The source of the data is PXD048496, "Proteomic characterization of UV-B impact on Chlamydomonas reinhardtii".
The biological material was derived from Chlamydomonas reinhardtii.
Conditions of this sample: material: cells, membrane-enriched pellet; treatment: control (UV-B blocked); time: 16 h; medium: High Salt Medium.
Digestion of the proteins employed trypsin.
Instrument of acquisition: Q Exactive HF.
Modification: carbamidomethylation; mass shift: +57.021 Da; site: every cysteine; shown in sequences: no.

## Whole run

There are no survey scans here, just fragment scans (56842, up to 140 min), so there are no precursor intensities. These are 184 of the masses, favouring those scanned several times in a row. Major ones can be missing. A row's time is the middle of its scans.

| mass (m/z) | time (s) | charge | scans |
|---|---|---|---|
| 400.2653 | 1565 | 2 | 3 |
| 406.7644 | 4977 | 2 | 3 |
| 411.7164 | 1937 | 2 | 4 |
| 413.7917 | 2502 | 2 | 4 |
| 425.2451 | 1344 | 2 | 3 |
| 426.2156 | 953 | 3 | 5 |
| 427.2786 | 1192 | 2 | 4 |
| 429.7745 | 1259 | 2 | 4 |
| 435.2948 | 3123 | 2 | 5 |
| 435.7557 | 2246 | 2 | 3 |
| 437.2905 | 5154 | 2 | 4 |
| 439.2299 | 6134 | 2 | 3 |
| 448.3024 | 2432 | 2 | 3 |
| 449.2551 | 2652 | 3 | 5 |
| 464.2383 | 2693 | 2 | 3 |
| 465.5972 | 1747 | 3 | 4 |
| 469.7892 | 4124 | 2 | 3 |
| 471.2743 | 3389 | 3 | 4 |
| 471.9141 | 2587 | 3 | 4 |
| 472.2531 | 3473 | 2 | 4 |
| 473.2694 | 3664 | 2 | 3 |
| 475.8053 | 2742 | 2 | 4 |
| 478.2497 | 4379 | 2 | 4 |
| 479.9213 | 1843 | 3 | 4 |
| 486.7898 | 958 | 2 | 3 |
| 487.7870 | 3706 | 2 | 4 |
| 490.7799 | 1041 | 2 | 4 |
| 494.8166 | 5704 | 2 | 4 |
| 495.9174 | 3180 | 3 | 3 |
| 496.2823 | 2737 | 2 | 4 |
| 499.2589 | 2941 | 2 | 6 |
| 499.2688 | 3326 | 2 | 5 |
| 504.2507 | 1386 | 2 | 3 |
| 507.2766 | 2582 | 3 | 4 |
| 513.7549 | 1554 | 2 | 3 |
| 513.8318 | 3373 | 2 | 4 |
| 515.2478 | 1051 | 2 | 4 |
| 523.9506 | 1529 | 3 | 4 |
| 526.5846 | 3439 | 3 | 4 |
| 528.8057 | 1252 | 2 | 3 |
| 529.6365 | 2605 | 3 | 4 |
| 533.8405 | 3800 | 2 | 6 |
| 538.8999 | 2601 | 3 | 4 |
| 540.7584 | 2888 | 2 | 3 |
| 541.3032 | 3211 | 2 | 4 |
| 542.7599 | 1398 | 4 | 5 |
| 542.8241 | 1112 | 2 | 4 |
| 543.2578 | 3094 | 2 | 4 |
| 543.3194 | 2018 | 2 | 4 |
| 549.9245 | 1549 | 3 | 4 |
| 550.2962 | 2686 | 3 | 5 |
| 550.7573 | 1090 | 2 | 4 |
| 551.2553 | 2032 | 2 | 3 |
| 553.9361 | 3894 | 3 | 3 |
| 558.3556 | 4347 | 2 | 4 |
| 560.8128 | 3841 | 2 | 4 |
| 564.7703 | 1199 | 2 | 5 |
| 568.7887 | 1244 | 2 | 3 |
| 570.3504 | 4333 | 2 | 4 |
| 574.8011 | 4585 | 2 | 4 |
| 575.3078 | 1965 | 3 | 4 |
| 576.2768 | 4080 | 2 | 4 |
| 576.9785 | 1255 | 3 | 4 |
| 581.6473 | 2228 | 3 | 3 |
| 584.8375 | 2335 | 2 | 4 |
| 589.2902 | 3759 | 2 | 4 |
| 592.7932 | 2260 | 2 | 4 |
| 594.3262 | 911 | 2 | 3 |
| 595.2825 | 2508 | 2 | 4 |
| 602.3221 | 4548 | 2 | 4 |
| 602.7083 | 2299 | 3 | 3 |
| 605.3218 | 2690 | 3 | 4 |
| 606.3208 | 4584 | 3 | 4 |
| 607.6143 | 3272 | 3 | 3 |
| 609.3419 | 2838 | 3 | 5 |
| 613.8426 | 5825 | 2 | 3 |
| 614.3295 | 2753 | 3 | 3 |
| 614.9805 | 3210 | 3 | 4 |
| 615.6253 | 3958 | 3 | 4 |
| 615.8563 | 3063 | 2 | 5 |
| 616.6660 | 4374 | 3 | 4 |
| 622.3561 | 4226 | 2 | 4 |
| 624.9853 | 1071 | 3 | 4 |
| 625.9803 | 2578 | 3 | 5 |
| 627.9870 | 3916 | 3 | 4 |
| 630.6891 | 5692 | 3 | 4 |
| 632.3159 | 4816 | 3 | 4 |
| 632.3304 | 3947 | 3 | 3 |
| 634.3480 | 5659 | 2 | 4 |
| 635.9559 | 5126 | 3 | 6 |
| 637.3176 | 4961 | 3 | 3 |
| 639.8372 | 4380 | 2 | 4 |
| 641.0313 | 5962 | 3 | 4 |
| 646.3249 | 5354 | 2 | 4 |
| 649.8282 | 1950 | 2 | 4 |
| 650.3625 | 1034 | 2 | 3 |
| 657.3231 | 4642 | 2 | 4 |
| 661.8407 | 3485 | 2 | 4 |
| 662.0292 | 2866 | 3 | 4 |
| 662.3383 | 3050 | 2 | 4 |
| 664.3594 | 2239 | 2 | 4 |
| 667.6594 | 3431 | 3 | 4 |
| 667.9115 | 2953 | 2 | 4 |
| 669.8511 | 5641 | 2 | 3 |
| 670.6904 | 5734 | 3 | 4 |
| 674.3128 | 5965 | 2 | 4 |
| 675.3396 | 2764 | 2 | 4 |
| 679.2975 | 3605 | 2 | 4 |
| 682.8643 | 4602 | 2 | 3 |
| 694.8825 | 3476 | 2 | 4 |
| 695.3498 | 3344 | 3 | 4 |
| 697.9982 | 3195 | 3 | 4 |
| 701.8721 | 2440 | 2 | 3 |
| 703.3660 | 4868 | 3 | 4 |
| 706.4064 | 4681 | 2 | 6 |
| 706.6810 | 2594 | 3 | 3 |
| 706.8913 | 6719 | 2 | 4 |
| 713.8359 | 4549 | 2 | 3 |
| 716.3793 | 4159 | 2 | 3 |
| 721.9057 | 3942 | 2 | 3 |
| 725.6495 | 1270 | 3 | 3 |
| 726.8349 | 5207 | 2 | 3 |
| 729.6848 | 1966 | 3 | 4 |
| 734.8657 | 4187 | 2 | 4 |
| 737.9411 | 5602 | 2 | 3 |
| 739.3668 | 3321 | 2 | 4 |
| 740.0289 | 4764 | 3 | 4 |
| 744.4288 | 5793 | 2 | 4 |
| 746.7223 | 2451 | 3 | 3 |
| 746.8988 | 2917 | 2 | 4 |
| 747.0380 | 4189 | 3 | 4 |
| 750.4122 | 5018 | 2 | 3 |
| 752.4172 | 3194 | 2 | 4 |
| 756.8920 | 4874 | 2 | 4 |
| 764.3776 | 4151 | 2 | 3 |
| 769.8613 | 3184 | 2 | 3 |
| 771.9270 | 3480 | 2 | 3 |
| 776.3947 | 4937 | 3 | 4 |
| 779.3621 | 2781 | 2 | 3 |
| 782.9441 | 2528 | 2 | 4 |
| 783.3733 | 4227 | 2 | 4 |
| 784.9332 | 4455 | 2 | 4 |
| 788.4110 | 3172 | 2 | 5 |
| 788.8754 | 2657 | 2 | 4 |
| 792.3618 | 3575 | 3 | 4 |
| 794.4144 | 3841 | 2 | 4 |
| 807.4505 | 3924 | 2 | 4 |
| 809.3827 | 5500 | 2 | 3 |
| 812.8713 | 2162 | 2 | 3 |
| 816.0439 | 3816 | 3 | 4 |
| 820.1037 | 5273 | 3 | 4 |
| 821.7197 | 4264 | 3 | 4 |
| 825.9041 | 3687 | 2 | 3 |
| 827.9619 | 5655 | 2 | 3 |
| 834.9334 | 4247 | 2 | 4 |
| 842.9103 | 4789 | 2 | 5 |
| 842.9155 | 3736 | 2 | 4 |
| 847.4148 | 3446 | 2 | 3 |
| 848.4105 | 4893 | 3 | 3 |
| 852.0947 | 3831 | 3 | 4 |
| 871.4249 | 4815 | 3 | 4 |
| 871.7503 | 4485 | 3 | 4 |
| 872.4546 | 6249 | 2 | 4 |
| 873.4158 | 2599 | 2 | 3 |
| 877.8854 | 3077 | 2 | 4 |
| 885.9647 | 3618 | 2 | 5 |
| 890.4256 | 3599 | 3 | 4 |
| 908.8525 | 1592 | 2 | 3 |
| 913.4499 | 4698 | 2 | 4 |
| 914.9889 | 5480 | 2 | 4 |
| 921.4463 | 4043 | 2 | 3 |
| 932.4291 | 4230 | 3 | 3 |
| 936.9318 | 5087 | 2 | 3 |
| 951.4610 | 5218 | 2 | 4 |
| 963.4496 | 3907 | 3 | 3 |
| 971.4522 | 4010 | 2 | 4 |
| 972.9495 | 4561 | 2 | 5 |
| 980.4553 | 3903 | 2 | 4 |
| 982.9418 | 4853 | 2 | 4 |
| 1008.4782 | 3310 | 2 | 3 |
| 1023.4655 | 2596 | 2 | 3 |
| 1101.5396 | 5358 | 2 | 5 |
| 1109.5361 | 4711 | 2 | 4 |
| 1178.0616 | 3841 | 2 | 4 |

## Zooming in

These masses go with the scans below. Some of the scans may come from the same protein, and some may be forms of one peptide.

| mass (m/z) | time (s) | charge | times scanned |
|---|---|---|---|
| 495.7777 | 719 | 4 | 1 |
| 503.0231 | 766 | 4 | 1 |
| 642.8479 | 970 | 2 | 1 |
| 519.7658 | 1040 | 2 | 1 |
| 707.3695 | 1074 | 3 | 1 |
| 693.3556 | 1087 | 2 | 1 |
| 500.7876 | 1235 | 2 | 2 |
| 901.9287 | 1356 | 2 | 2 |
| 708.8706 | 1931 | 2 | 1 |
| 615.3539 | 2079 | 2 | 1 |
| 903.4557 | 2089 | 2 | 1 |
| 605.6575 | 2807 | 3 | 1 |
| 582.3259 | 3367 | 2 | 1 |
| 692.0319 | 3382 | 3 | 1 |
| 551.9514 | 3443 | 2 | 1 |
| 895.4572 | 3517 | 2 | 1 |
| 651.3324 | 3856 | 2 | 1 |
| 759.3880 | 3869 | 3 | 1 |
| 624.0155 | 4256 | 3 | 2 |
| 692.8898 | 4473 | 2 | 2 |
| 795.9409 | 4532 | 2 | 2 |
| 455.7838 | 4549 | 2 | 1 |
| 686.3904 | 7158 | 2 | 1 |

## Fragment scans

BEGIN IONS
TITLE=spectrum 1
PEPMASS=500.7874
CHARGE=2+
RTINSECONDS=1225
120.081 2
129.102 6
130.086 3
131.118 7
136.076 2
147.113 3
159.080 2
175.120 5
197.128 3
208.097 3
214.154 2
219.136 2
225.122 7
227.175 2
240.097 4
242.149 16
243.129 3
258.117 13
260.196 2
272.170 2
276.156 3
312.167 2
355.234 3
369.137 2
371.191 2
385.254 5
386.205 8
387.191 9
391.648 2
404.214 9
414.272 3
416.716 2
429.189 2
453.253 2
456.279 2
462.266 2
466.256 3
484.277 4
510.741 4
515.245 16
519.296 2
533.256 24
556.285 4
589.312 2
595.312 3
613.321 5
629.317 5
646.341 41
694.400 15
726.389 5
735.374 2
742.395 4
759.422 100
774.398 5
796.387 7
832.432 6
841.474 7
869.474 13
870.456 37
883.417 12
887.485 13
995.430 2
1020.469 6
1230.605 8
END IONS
Likeliest peptide: LQLLEQEK
Confidence in the match: 99%
Other possibilities: none found
Protein: Uncharacterized protein (CHLRE_17g734500v5, A8IW47)
Ion assignments: 129.102 (y1-H2O), 130.086 (y1-NH3), 147.113 (y1), 214.154 (a2), 225.122 (b2-NH3), 227.175 (int LL), 242.149 (b2), 276.156 (y2), 355.234 (b3), 371.191 (int LEQ), 386.205 (y3-H2O), 387.191 (y3-NH3), 404.214 (y3), 484.277 (int QLLE), 515.245 (y4-H2O), 533.256 (y4), 629.317 (y5-NH3), 646.341 (y5), 742.395 (y6-NH3), 759.422 (y6), 869.474 (y7-H2O), 870.456 (y7-NH3), 887.485 (y7)

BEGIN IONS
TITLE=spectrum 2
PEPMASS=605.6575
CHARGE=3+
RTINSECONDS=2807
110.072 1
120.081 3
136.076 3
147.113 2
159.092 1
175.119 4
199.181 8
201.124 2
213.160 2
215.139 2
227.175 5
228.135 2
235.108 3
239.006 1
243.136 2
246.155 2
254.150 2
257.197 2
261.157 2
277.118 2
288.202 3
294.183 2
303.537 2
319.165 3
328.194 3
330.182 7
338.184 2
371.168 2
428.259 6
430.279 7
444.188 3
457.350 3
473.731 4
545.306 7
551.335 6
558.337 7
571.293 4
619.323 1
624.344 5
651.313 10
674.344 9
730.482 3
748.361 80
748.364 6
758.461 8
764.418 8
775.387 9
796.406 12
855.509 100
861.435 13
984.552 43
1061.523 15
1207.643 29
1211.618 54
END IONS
Likeliest peptide: GQAALVTLGGATTEAGELR
Confidence in the match: 90%
Other possibilities: none found
Protein: Uncharacterized protein (CHLRE_16g696000v5, A0A2K3CS95)
Ion assignments: 175.119 (y1), 288.202 (y2), 545.306 (y5), 624.344 (b7-NH3), 674.344 (y6), 775.387 (y7), 1061.523 (y11)

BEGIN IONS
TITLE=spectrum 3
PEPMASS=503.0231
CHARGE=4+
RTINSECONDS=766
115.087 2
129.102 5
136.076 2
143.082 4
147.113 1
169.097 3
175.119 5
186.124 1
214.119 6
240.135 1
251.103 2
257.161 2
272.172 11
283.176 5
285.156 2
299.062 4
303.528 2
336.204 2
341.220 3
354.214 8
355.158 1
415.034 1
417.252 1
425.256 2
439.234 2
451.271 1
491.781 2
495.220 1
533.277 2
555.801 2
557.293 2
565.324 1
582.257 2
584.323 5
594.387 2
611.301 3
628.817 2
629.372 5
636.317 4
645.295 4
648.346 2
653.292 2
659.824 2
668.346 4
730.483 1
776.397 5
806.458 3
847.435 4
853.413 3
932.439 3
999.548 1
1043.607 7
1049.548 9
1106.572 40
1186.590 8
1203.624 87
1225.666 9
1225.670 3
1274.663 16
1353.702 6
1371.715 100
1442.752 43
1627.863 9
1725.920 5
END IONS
Likeliest peptide: AAAAPGKAPAPGGGAAGYRLER
Confidence in the match: 99%
Other possibilities: none found
Protein: Uncharacterized protein (CHLRE_16g696000v5, A0A2K3CS95)
Ion assignments: 115.087 (a2), 136.076 (imm(Y)), 143.082 (b2), 169.097 (int AP), 175.119 (y1), 186.124 (a3), 214.119 (b3), 240.135 (int AAP), 257.161 (a4), 283.176 (int PGK), 285.156 (b4), 354.214 (int APGK), 439.234 (b6), 628.817 (b17-NH3++), 806.458 (b10), 999.548 (b13-H2O), 1049.548 (y10), 1106.572 (y11), 1186.590 (y12-NH3), 1203.624 (y12), 1274.663 (y13), 1353.702 (y14-H2O), 1371.715 (y14), 1442.752 (y15), 1627.863 (y17)

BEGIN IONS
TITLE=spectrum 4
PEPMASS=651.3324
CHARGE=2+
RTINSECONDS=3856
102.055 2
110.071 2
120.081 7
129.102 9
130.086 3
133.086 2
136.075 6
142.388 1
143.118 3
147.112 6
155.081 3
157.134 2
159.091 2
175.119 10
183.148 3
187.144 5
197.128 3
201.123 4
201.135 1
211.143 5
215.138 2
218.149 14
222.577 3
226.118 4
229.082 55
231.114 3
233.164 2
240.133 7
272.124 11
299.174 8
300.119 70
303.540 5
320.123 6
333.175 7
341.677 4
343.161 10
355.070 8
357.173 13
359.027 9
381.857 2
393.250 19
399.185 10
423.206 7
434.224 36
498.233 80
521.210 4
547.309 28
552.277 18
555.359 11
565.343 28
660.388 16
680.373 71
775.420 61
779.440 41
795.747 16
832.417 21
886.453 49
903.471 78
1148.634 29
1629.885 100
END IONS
Likeliest peptide: (+27.99)-EAAVQDIITDAK
Confidence in the match: 90%
Other possibilities: none found
Protein: Uncharacterized protein (CHLRE_17g734500v5, A8IW47)
Ion assignments: 102.055 (imm(E)), 129.102 (y1-H2O), 130.086 (y1-NH3), 147.112 (y1), 187.144 (int IT-CO), 197.128 (int IT-H2O), 201.123 (y2-NH3), 215.138 (int IT), 218.149 (y2), 229.082 (b2), 272.124 (a3), 300.119 (b3), 333.175 (y3), 343.161 (int VQD), 357.173 (int QDI), 399.185 (b4), 434.224 (y4), 547.309 (y5), 660.388 (y6), 775.420 (y7), 886.453 (y8-NH3), 903.471 (y8)

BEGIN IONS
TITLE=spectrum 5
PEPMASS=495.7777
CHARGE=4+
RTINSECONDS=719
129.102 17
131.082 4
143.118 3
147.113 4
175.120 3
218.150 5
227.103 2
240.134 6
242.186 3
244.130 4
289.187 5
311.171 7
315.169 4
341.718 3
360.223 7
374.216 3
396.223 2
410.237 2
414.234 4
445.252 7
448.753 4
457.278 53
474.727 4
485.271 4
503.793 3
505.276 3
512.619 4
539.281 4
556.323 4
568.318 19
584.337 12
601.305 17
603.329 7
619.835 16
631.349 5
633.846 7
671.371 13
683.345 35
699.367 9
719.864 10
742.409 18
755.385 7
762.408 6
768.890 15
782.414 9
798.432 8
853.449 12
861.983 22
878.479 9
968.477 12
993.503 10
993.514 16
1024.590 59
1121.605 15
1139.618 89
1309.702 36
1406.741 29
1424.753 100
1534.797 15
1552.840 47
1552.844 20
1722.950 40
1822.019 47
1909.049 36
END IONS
Likeliest peptide: ASVGLKDAVN(+0.98)GREPKPAAAK
Confidence in the match: 99%
Other possibilities: none found
Protein: Uncharacterized protein (CHLRE_06g285401v5, A0A2K3DPX1)
Ion assignments: 129.102 (y1-H2O), 131.082 (a2), 147.113 (y1), 218.150 (y2), 227.103 (int EP), 240.134 (b3-H2O), 242.186 (int LK), 244.130 (int KD), 289.187 (y3), 311.171 (int PAAA), 315.169 (b4), 341.718 (y7++), 360.223 (y4), 410.237 (b5-H2O), 414.234 (int GLKD), 457.278 (y5), 503.793 (y10-H2O++), 671.371 (b7), 742.409 (b8), 762.408 (b15++), 861.983 (y17++), 1024.590 (y10), 1121.605 (y11-H2O), 1139.618 (y11), 1406.741 (y14-H2O), 1424.753 (y14), 1552.844 (y15), 1722.950 (y17), 1822.019 (y18), 1909.049 (y19)

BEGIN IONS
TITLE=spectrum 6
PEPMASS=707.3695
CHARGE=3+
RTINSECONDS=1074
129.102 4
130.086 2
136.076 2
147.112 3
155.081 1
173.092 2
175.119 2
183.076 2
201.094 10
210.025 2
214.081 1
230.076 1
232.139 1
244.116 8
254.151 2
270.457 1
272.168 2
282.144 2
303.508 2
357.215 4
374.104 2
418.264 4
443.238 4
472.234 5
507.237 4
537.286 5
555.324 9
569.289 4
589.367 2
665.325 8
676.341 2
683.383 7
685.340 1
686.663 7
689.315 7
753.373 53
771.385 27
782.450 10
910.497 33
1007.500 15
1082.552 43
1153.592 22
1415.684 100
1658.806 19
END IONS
Likeliest peptide: EAVDKLDPVAGDGAVQHSAIK
Confidence in the match: 90%
Other possibilities: none found
Protein: Uncharacterized protein (CHLRE_16g696000v5, A0A2K3CS95)
Ion assignments: 129.102 (y1-H2O), 130.086 (y1-NH3), 147.112 (y1), 173.092 (a2), 183.076 (b2-H2O), 230.076 (int GDG), 282.144 (b3-H2O), 357.215 (int DKL), 418.264 (y4), 555.324 (y5), 683.383 (y6), 753.373 (b7-H2O), 771.385 (b7), 782.450 (y7), 910.497 (y9), 1082.552 (y11), 1153.592 (y12)

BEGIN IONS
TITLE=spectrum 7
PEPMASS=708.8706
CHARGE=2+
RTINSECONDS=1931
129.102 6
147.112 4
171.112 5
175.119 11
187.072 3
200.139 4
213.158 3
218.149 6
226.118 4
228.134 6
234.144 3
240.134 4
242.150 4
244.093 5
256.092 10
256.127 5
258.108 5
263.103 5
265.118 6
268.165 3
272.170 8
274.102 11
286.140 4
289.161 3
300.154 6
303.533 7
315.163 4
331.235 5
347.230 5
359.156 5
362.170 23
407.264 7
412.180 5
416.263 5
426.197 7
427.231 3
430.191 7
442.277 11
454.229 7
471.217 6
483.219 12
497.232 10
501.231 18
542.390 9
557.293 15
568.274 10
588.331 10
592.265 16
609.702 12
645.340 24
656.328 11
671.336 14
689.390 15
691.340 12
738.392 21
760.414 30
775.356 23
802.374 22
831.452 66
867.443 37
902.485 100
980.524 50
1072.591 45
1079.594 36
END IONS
Likeliest peptide: ASDAGLAAATADAIAK
Confidence in the match: 99%
Other possibilities: none found
Protein: Uncharacterized protein (CHLRE_16g696000v5, A0A2K3CS95)
Ion assignments: 129.102 (y1-H2O), 147.112 (y1), 200.139 (y2-H2O), 218.149 (y2), 242.150 (int AGL), 244.093 (int DAG), 256.092 (b3-H2O), 258.108 (int ADA), 274.102 (b3), 315.163 (int AAAT), 331.235 (y3), 359.156 (int ATAD), 497.232 (b6-H2O), 568.274 (b7-H2O), 588.331 (y6), 760.414 (y8), 831.452 (y9), 902.485 (y10), 1072.591 (y12)
Apparently also in the isolation window: IGEAGCPSTTAVLENAHGLAR (3+), giving 171.112 (b2), 175.119 (y1), 300.154 (b3), 738.392 (y7), 867.443 (y8), 980.524 (y9), 1079.594 (y10)

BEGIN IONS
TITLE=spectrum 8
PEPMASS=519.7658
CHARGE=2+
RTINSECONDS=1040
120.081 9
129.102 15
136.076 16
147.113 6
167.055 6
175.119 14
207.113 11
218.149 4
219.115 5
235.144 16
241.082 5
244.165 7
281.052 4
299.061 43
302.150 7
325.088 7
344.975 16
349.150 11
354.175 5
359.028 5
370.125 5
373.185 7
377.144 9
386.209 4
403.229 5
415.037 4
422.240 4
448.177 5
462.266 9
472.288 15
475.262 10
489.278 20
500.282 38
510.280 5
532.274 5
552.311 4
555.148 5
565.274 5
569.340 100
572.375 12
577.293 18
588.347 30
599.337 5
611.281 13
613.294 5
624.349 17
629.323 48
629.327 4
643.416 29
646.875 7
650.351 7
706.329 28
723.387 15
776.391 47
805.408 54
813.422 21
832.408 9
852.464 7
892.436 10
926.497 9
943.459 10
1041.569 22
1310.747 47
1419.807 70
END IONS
Likeliest peptide: YVFEPNAAK
Confidence in the match: 99%
Other possibilities: none found
Protein: NAD-dependent epimerase/dehydratase (EZY22, A2PZD2)
Ion assignments: 120.081 (imm(F)), 129.102 (y1-H2O), 136.076 (imm(Y)), 147.113 (y1), 218.149 (y2), 235.144 (a2), 403.229 (y4), 500.282 (y5), 629.327 (y6), 776.391 (y7)
Apparently also in the isolation window: M(+15.99)VLRPQEVVSVQR (3+), giving 175.119 (y1), 489.278 (y4), 588.347 (y5), 1041.569 (y9), 1310.747 (y11)

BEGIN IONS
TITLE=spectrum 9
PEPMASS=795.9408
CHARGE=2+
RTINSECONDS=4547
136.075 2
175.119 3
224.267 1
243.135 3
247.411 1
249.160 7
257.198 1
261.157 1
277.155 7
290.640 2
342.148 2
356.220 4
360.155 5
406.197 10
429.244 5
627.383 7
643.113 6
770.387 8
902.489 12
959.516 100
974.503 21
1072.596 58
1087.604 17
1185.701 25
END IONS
Likeliest peptide: YLELLGTSSPLLER
Confidence in the match: 99%
Other possibilities: none found
Protein: Uncharacterized protein (CHLRE_16g696000v5, A0A2K3CS95)
Ion assignments: 136.075 (imm(Y)), 175.119 (y1), 243.135 (int LE), 249.160 (a2), 277.155 (b2), 356.220 (int LEL), 406.197 (b3), 627.383 (y5), 902.489 (y8), 959.516 (y9), 1072.596 (y10)

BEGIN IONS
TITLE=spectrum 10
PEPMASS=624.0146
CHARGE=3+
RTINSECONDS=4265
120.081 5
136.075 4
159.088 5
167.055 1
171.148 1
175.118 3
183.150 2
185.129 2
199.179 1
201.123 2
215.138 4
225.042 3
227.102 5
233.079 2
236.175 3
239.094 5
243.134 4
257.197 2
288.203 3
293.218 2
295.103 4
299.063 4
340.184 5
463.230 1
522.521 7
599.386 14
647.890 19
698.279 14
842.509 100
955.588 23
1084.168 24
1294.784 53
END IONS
Likeliest peptide: IEGEFPELLPIKESLR
Confidence in the match: 90%
Other possibilities: none found
Protein: NAD-dependent epimerase/dehydratase (EZY22, A2PZD2)
Ion assignments: 120.081 (imm(F)), 175.118 (y1), 201.123 (int SL), 215.138 (a2), 227.102 (int PE), 243.134 (b2), 288.203 (y2), 340.184 (int PEL), 647.890 (y11++), 842.509 (y7), 955.588 (y8), 1294.784 (y11)

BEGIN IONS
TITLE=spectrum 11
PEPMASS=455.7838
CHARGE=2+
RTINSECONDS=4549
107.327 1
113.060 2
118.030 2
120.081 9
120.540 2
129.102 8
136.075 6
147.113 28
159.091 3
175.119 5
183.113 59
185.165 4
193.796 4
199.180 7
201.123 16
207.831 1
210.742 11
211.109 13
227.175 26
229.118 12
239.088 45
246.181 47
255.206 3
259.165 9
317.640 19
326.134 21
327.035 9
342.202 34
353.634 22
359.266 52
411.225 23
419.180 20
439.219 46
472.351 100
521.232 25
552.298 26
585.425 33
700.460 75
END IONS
Likeliest peptide: (-17.03)-QVDLLLVK
Confidence in the match: 99%
Other possibilities: none found
Protein: Uncharacterized protein (CHLRE_17g734500v5, A8IW47)
Ion assignments: 129.102 (y1-H2O), 147.113 (y1), 183.113 (a2), 199.180 (int LL-CO), 201.123 (int DL-CO), 211.109 (b2), 227.175 (int LL), 229.118 (int DL), 246.181 (y2), 326.134 (b3), 342.202 (int DLL), 359.266 (y3), 411.225 (a4), 439.219 (b4), 472.351 (y4), 552.298 (b5), 585.425 (y5), 700.460 (y6)

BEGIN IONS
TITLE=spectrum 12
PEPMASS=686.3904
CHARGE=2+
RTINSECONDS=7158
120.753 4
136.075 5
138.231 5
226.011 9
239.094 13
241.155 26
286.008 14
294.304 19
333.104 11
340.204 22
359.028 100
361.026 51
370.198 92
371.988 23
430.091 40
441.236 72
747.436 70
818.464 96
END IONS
Likeliest peptide: (+27.99)-LVEAIATEVGLTK
Confidence in the match: 40%
Other possibilities: none found
Protein: Uncharacterized protein (CHLRE_06g285401v5, A0A2K3DPX1), if the peptide is right
Ion assignments: 241.155 (b2), 370.198 (b3), 441.236 (b4), 818.464 (y8)

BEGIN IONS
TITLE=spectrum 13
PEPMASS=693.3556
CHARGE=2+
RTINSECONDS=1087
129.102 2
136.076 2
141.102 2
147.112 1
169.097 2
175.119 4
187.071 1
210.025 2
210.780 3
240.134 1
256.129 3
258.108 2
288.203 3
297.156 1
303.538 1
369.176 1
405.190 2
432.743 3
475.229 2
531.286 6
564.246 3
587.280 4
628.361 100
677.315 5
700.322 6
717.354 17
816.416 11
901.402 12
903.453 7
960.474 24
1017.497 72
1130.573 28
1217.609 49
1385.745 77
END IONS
Likeliest peptide: APSLGGSVGEGGEIR
Confidence in the match: 99%
Other possibilities: none found
Protein: Uncharacterized protein (CHLRE_17g702250v5, A0A2K3CP03)
Ion assignments: 141.102 (a2), 169.097 (b2), 175.119 (y1), 187.071 (int GE), 256.129 (b3), 288.203 (y2), 531.286 (y5), 700.322 (y7-NH3), 717.354 (y7), 816.416 (y8), 903.453 (y9), 960.474 (y10), 1017.497 (y11), 1130.573 (y12), 1217.609 (y13)

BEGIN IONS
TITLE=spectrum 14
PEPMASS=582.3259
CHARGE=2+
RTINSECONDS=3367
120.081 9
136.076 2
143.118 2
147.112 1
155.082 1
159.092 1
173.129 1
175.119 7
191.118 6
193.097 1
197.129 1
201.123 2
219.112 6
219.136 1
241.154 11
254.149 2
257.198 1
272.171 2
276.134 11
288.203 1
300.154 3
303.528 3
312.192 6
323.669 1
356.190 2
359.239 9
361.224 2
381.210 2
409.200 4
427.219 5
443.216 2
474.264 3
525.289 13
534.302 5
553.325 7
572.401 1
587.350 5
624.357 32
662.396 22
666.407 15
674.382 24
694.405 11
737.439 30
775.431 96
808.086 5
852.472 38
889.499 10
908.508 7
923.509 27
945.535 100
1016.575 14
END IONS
Likeliest peptide: FAGITSLDALR
Confidence in the match: 99%
Other possibilities: none found
Protein: ATP phosphoribosyltransferase (CHLRE_09g410650v5, A0A2K3DFM2)
Ion assignments: 120.081 (imm(F)), 173.129 (int SL-CO), 175.119 (y1), 191.118 (a2), 201.123 (int SL), 219.112 (b2), 276.134 (b3), 288.203 (y2), 300.154 (int LDA), 359.239 (y3), 474.264 (y4), 587.350 (y5), 674.382 (y6), 775.431 (y7), 945.535 (y9), 1016.575 (y10)

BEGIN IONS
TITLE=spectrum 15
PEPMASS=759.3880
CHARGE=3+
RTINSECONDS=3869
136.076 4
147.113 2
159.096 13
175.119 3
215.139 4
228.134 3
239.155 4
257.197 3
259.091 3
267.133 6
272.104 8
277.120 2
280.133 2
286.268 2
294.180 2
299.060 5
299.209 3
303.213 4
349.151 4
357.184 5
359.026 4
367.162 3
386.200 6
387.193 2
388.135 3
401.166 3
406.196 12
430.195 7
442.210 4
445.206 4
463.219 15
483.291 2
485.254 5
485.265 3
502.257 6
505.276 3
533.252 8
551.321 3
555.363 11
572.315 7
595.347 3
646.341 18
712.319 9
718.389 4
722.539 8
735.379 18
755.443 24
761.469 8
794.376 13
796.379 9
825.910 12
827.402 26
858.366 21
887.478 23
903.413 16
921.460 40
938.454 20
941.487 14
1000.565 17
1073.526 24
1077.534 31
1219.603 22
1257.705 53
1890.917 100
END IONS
Compared with scan 1, this peptide measures about 1275.58 Da heavier. Shared peaks include scan 1's y1, y4, y5 and y7.
Likeliest peptide: VSAEEEFNLEKLQLLEQEK
Confidence in the match: 90%
Other possibilities: none found
Protein: Uncharacterized protein (CHLRE_17g734500v5, A8IW47)
Ion assignments: 147.113 (y1), 267.133 (y4++), 386.200 (y3-H2O), 387.193 (b4), 533.252 (y4), 646.341 (y5), 887.478 (y7), 1000.565 (y8), 1257.705 (y10)

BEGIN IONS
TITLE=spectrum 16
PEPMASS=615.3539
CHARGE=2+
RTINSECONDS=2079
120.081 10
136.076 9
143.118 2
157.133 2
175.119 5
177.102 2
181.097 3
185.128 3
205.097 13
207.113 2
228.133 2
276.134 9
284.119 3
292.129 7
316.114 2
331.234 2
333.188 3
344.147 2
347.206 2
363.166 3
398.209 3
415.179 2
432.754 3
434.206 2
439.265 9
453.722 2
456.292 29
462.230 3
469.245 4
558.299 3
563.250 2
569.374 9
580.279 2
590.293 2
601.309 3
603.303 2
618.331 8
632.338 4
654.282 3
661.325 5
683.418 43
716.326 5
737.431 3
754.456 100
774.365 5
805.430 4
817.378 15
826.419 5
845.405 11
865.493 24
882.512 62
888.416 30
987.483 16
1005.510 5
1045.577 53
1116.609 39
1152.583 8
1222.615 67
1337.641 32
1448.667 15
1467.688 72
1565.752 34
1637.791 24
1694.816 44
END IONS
Likeliest peptide: IAYQANLPAIR
Confidence in the match: 99%
Other possibilities: none found
Protein: Uncharacterized protein (CHLRE_17g734500v5, A8IW47)
Ion assignments: 136.076 (imm(Y)), 157.133 (a2), 175.119 (y1), 185.128 (b2), 228.133 (int NL), 292.129 (int YQ), 363.166 (int AYQ), 434.206 (int AYQA), 439.265 (y4-NH3), 456.292 (y4), 569.374 (y5), 661.325 (b6), 683.418 (y6), 737.431 (y7-NH3), 754.456 (y7), 865.493 (y8-NH3), 882.512 (y8), 1045.577 (y9), 1116.609 (y10)
Apparently also in the isolation window: FGAVEDAFVATDRETGR (3+), giving 205.097 (b2), 276.134 (b3), 333.188 (y3), 462.230 (y4), 618.331 (y5), 1222.615 (y11), 1337.641 (y12), 1565.752 (y14)

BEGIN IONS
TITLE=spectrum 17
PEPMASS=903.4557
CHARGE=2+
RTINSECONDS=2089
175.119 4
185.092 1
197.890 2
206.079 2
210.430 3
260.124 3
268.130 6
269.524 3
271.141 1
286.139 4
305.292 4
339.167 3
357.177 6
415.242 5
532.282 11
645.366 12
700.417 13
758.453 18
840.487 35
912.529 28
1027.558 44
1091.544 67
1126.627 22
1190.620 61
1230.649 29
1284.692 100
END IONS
Likeliest peptide: TASPTSAVDAM(+15.99)LLQQTR
Confidence in the match: 99%
Other possibilities: none found
Protein: Uncharacterized protein (CHLRE_16g696000v5, A0A2K3CS95)
Ion assignments: 175.119 (y1), 260.124 (b3), 268.130 (int SPT-H2O), 286.139 (int SPT), 339.167 (b4-H2O), 357.177 (b4), 532.282 (y4), 645.366 (y5), 758.453 (y6), 912.529 (y8-CH4SO), 1027.558 (y9-CH4SO), 1091.544 (y9), 1126.627 (y10-CH4SO), 1190.620 (y10), 1284.692 (y12-CH4SO)

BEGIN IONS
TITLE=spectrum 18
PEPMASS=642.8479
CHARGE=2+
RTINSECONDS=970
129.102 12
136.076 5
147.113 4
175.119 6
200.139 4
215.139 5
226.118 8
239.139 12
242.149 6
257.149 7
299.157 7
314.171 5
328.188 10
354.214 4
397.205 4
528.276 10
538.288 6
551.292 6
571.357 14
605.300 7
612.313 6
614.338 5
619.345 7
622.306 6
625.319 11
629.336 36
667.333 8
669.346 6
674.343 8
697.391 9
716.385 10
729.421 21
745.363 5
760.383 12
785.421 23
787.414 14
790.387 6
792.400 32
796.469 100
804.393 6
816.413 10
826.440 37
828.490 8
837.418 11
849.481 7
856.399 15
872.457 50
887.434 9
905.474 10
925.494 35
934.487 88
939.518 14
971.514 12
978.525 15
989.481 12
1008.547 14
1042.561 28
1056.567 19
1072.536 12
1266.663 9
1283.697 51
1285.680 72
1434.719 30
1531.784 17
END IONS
Likeliest peptide: EIAVSGVPATGQR
Confidence in the match: 99%
Other possibilities: none found
Protein: Rh protein (CHLRE_06g284100v5, Q94CJ2)
Ion assignments: 175.119 (y1), 215.139 (a2), 314.171 (b3), 612.313 (y6-NH3), 629.336 (y6), 785.421 (y8), 872.457 (y9), 925.494 (b10), 1042.561 (y11)

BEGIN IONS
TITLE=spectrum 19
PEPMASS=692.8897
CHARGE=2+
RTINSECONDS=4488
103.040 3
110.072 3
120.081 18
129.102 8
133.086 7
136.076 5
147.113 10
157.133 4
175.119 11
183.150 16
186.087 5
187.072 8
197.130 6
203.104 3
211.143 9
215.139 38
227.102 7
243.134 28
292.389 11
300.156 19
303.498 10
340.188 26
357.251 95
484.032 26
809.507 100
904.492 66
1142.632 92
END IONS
Likeliest peptide: IEGEFPELLPIK
Confidence in the match: 90%
Other possibilities: none found
Protein: NAD-dependent epimerase/dehydratase (EZY22, A2PZD2)
Ion assignments: 120.081 (imm(F)), 129.102 (y1-H2O), 147.113 (y1), 183.150 (int LP-CO), 187.072 (int EG), 211.143 (int LP), 215.139 (a2), 227.102 (int PE), 243.134 (b2), 300.156 (b3), 340.188 (int PEL), 357.251 (y3), 809.507 (y7), 1142.632 (y10)

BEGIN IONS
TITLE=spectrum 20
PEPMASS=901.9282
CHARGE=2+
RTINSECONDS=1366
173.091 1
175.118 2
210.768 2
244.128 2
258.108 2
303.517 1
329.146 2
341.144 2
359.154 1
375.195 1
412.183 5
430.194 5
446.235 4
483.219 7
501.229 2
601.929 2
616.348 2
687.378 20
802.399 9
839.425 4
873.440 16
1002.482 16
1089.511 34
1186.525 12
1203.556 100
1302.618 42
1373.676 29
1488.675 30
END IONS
Likeliest peptide: TAAADAVNSEADAAVAAER
Confidence in the match: 99%
Other possibilities: none found
Protein: Uncharacterized protein (CHLRE_16g696000v5, A0A2K3CS95)
Ion assignments: 173.091 (b2), 175.118 (y1), 244.128 (b3), 258.108 (int AAD), 329.146 (int AAAD), 375.195 (y3), 412.183 (b5-H2O), 430.194 (b5), 446.235 (y4), 483.219 (b6-H2O), 501.229 (b6), 616.348 (y6), 687.378 (y7), 802.399 (y8), 873.440 (y9), 1002.482 (y10), 1089.511 (y11), 1186.525 (y12-NH3), 1203.556 (y12), 1302.618 (y13), 1373.676 (y14), 1488.675 (y15)

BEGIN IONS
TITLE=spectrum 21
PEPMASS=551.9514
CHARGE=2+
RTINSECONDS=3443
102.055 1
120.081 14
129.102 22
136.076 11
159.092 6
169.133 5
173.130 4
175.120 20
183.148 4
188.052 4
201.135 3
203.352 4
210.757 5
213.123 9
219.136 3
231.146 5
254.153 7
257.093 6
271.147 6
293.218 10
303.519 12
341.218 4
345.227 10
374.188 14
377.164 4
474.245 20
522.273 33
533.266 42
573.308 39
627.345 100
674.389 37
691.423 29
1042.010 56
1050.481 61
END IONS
Likeliest peptide: unassigned

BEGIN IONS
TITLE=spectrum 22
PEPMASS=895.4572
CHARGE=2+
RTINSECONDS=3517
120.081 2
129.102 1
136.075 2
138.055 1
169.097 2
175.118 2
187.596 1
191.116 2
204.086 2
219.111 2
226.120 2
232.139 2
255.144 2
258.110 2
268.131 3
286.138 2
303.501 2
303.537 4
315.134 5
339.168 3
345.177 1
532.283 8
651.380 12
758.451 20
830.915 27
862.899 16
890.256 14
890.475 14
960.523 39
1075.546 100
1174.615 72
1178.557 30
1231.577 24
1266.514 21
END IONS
Compared with scan 17, this peptide measures about 16.00 Da lighter. The peaks in common include scan 17's y1, y4 and y6. Shifted by that mass: that scan's y9 to 1075.546, y10 to 1174.615.
Likeliest peptide: TASPTSAVDAMLLQQTR
Confidence in the match: 90%
Other possibilities: none found
Protein: Uncharacterized protein (CHLRE_16g696000v5, A0A2K3CS95)
Ion assignments: 175.118 (y1), 286.138 (int SPT), 339.168 (b4-H2O), 532.283 (y4), 758.451 (y6), 960.523 (y8), 1075.546 (y9), 1174.615 (y10)

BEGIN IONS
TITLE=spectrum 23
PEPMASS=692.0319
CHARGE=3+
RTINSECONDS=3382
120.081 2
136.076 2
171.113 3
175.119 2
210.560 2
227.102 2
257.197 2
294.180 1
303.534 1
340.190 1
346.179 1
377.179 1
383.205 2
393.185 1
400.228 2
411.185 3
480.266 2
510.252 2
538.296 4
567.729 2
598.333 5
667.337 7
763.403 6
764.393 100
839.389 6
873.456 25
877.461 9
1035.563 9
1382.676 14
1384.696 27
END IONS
Likeliest peptide: VAVPGVQTEGTSALPELYSR
Confidence in the match: 90%
Other possibilities: none found
Protein: Uncharacterized protein (CHLRE_16g696000v5, A0A2K3CS95)
Ion assignments: 136.076 (imm(Y)), 171.113 (b2), 175.119 (y1), 227.102 (int PE), 538.296 (y4), 667.337 (y5), 764.393 (y6), 877.461 (y7), 1035.563 (y9)

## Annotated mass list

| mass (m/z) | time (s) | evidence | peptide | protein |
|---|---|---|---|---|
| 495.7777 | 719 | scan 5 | ASVGLKDAVN(+0.98)GREPKPAAAK | Uncharacterized protein (A0A2K3DPX1) |
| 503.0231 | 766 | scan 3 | AAAAPGKAPAPGGGAAGYRLER | Uncharacterized protein (A0A2K3CS95) |
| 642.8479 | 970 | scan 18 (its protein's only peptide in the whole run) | EIAVSGVPATGQR | Rh protein (Q94CJ2) (rests on one peptide) |
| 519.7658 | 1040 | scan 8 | YVFEPNAAK | EZY22 |
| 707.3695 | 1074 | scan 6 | EAVDKLDPVAGDGAVQHSAIK | Uncharacterized protein (A0A2K3CS95) |
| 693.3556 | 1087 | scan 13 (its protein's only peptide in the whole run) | APSLGGSVGEGGEIR | Uncharacterized protein (A0A2K3CP03) (rests on one peptide) |
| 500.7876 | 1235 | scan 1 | LQLLEQEK | Uncharacterized protein (A8IW47) |
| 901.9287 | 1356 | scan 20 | TAAADAVNSEADAAVAAER | Uncharacterized protein (A0A2K3CS95) |
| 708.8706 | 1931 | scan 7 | ASDAGLAAATADAIAK | Uncharacterized protein (A0A2K3CS95) |
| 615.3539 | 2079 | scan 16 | IAYQANLPAIR | Uncharacterized protein (A8IW47) |
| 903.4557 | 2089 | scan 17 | TASPTSAVDAM(+15.99)LLQQTR | Uncharacterized protein (A0A2K3CS95) |
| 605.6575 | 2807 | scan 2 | GQAALVTLGGATTEAGELR | Uncharacterized protein (A0A2K3CS95) |
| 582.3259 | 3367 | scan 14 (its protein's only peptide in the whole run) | FAGITSLDALR | ATP phosphoribosyltransferase (A0A2K3DFM2) (rests on one peptide) |
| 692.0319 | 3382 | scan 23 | VAVPGVQTEGTSALPELYSR | Uncharacterized protein (A0A2K3CS95) |
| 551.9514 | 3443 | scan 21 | unknown | - |
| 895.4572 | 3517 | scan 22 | TASPTSAVDAMLLQQTR | Uncharacterized protein (A0A2K3CS95) |
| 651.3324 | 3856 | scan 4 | (+27.99)-EAAVQDIITDAK | Uncharacterized protein (A8IW47) |
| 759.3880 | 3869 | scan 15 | VSAEEEFNLEKLQLLEQEK | Uncharacterized protein (A8IW47) |
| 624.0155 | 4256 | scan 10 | IEGEFPELLPIKESLR | EZY22 |
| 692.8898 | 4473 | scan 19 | IEGEFPELLPIK | EZY22 |
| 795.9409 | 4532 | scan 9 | YLELLGTSSPLLER | Uncharacterized protein (A0A2K3CS95) |
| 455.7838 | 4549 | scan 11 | (-17.03)-QVDLLLVK | Uncharacterized protein (A8IW47) |
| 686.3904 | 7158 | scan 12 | (+27.99)-LVEAIATEVGLTK (only a guess) | Uncharacterized protein (A0A2K3DPX1), if the peptide is right |

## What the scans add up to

- Scans 1, 4, 11, 15 and 16: 5 peptides of Uncharacterized protein (CHLRE_17g734500v5, A8IW47). These scans cover residues 30-48, 86-97, 136-143 and 210-220 of its 232 residues.
- Scans 2, 3, 6, 7, 9, 17, 20, 22 and 23: 8 peptides of Uncharacterized protein (CHLRE_16g696000v5, A0A2K3CS95). These scans cover residues 269-287, 654-669, 816-836, 1068-1086, 1252-1285, 1330-1351 and 1393-1409 of its 1493 residues.
- Scans 8, 10 and 19: 3 peptides of NAD-dependent epimerase/dehydratase (EZY22, A2PZD2). These scans cover residues 271-286 and 288-296 of its 310 residues.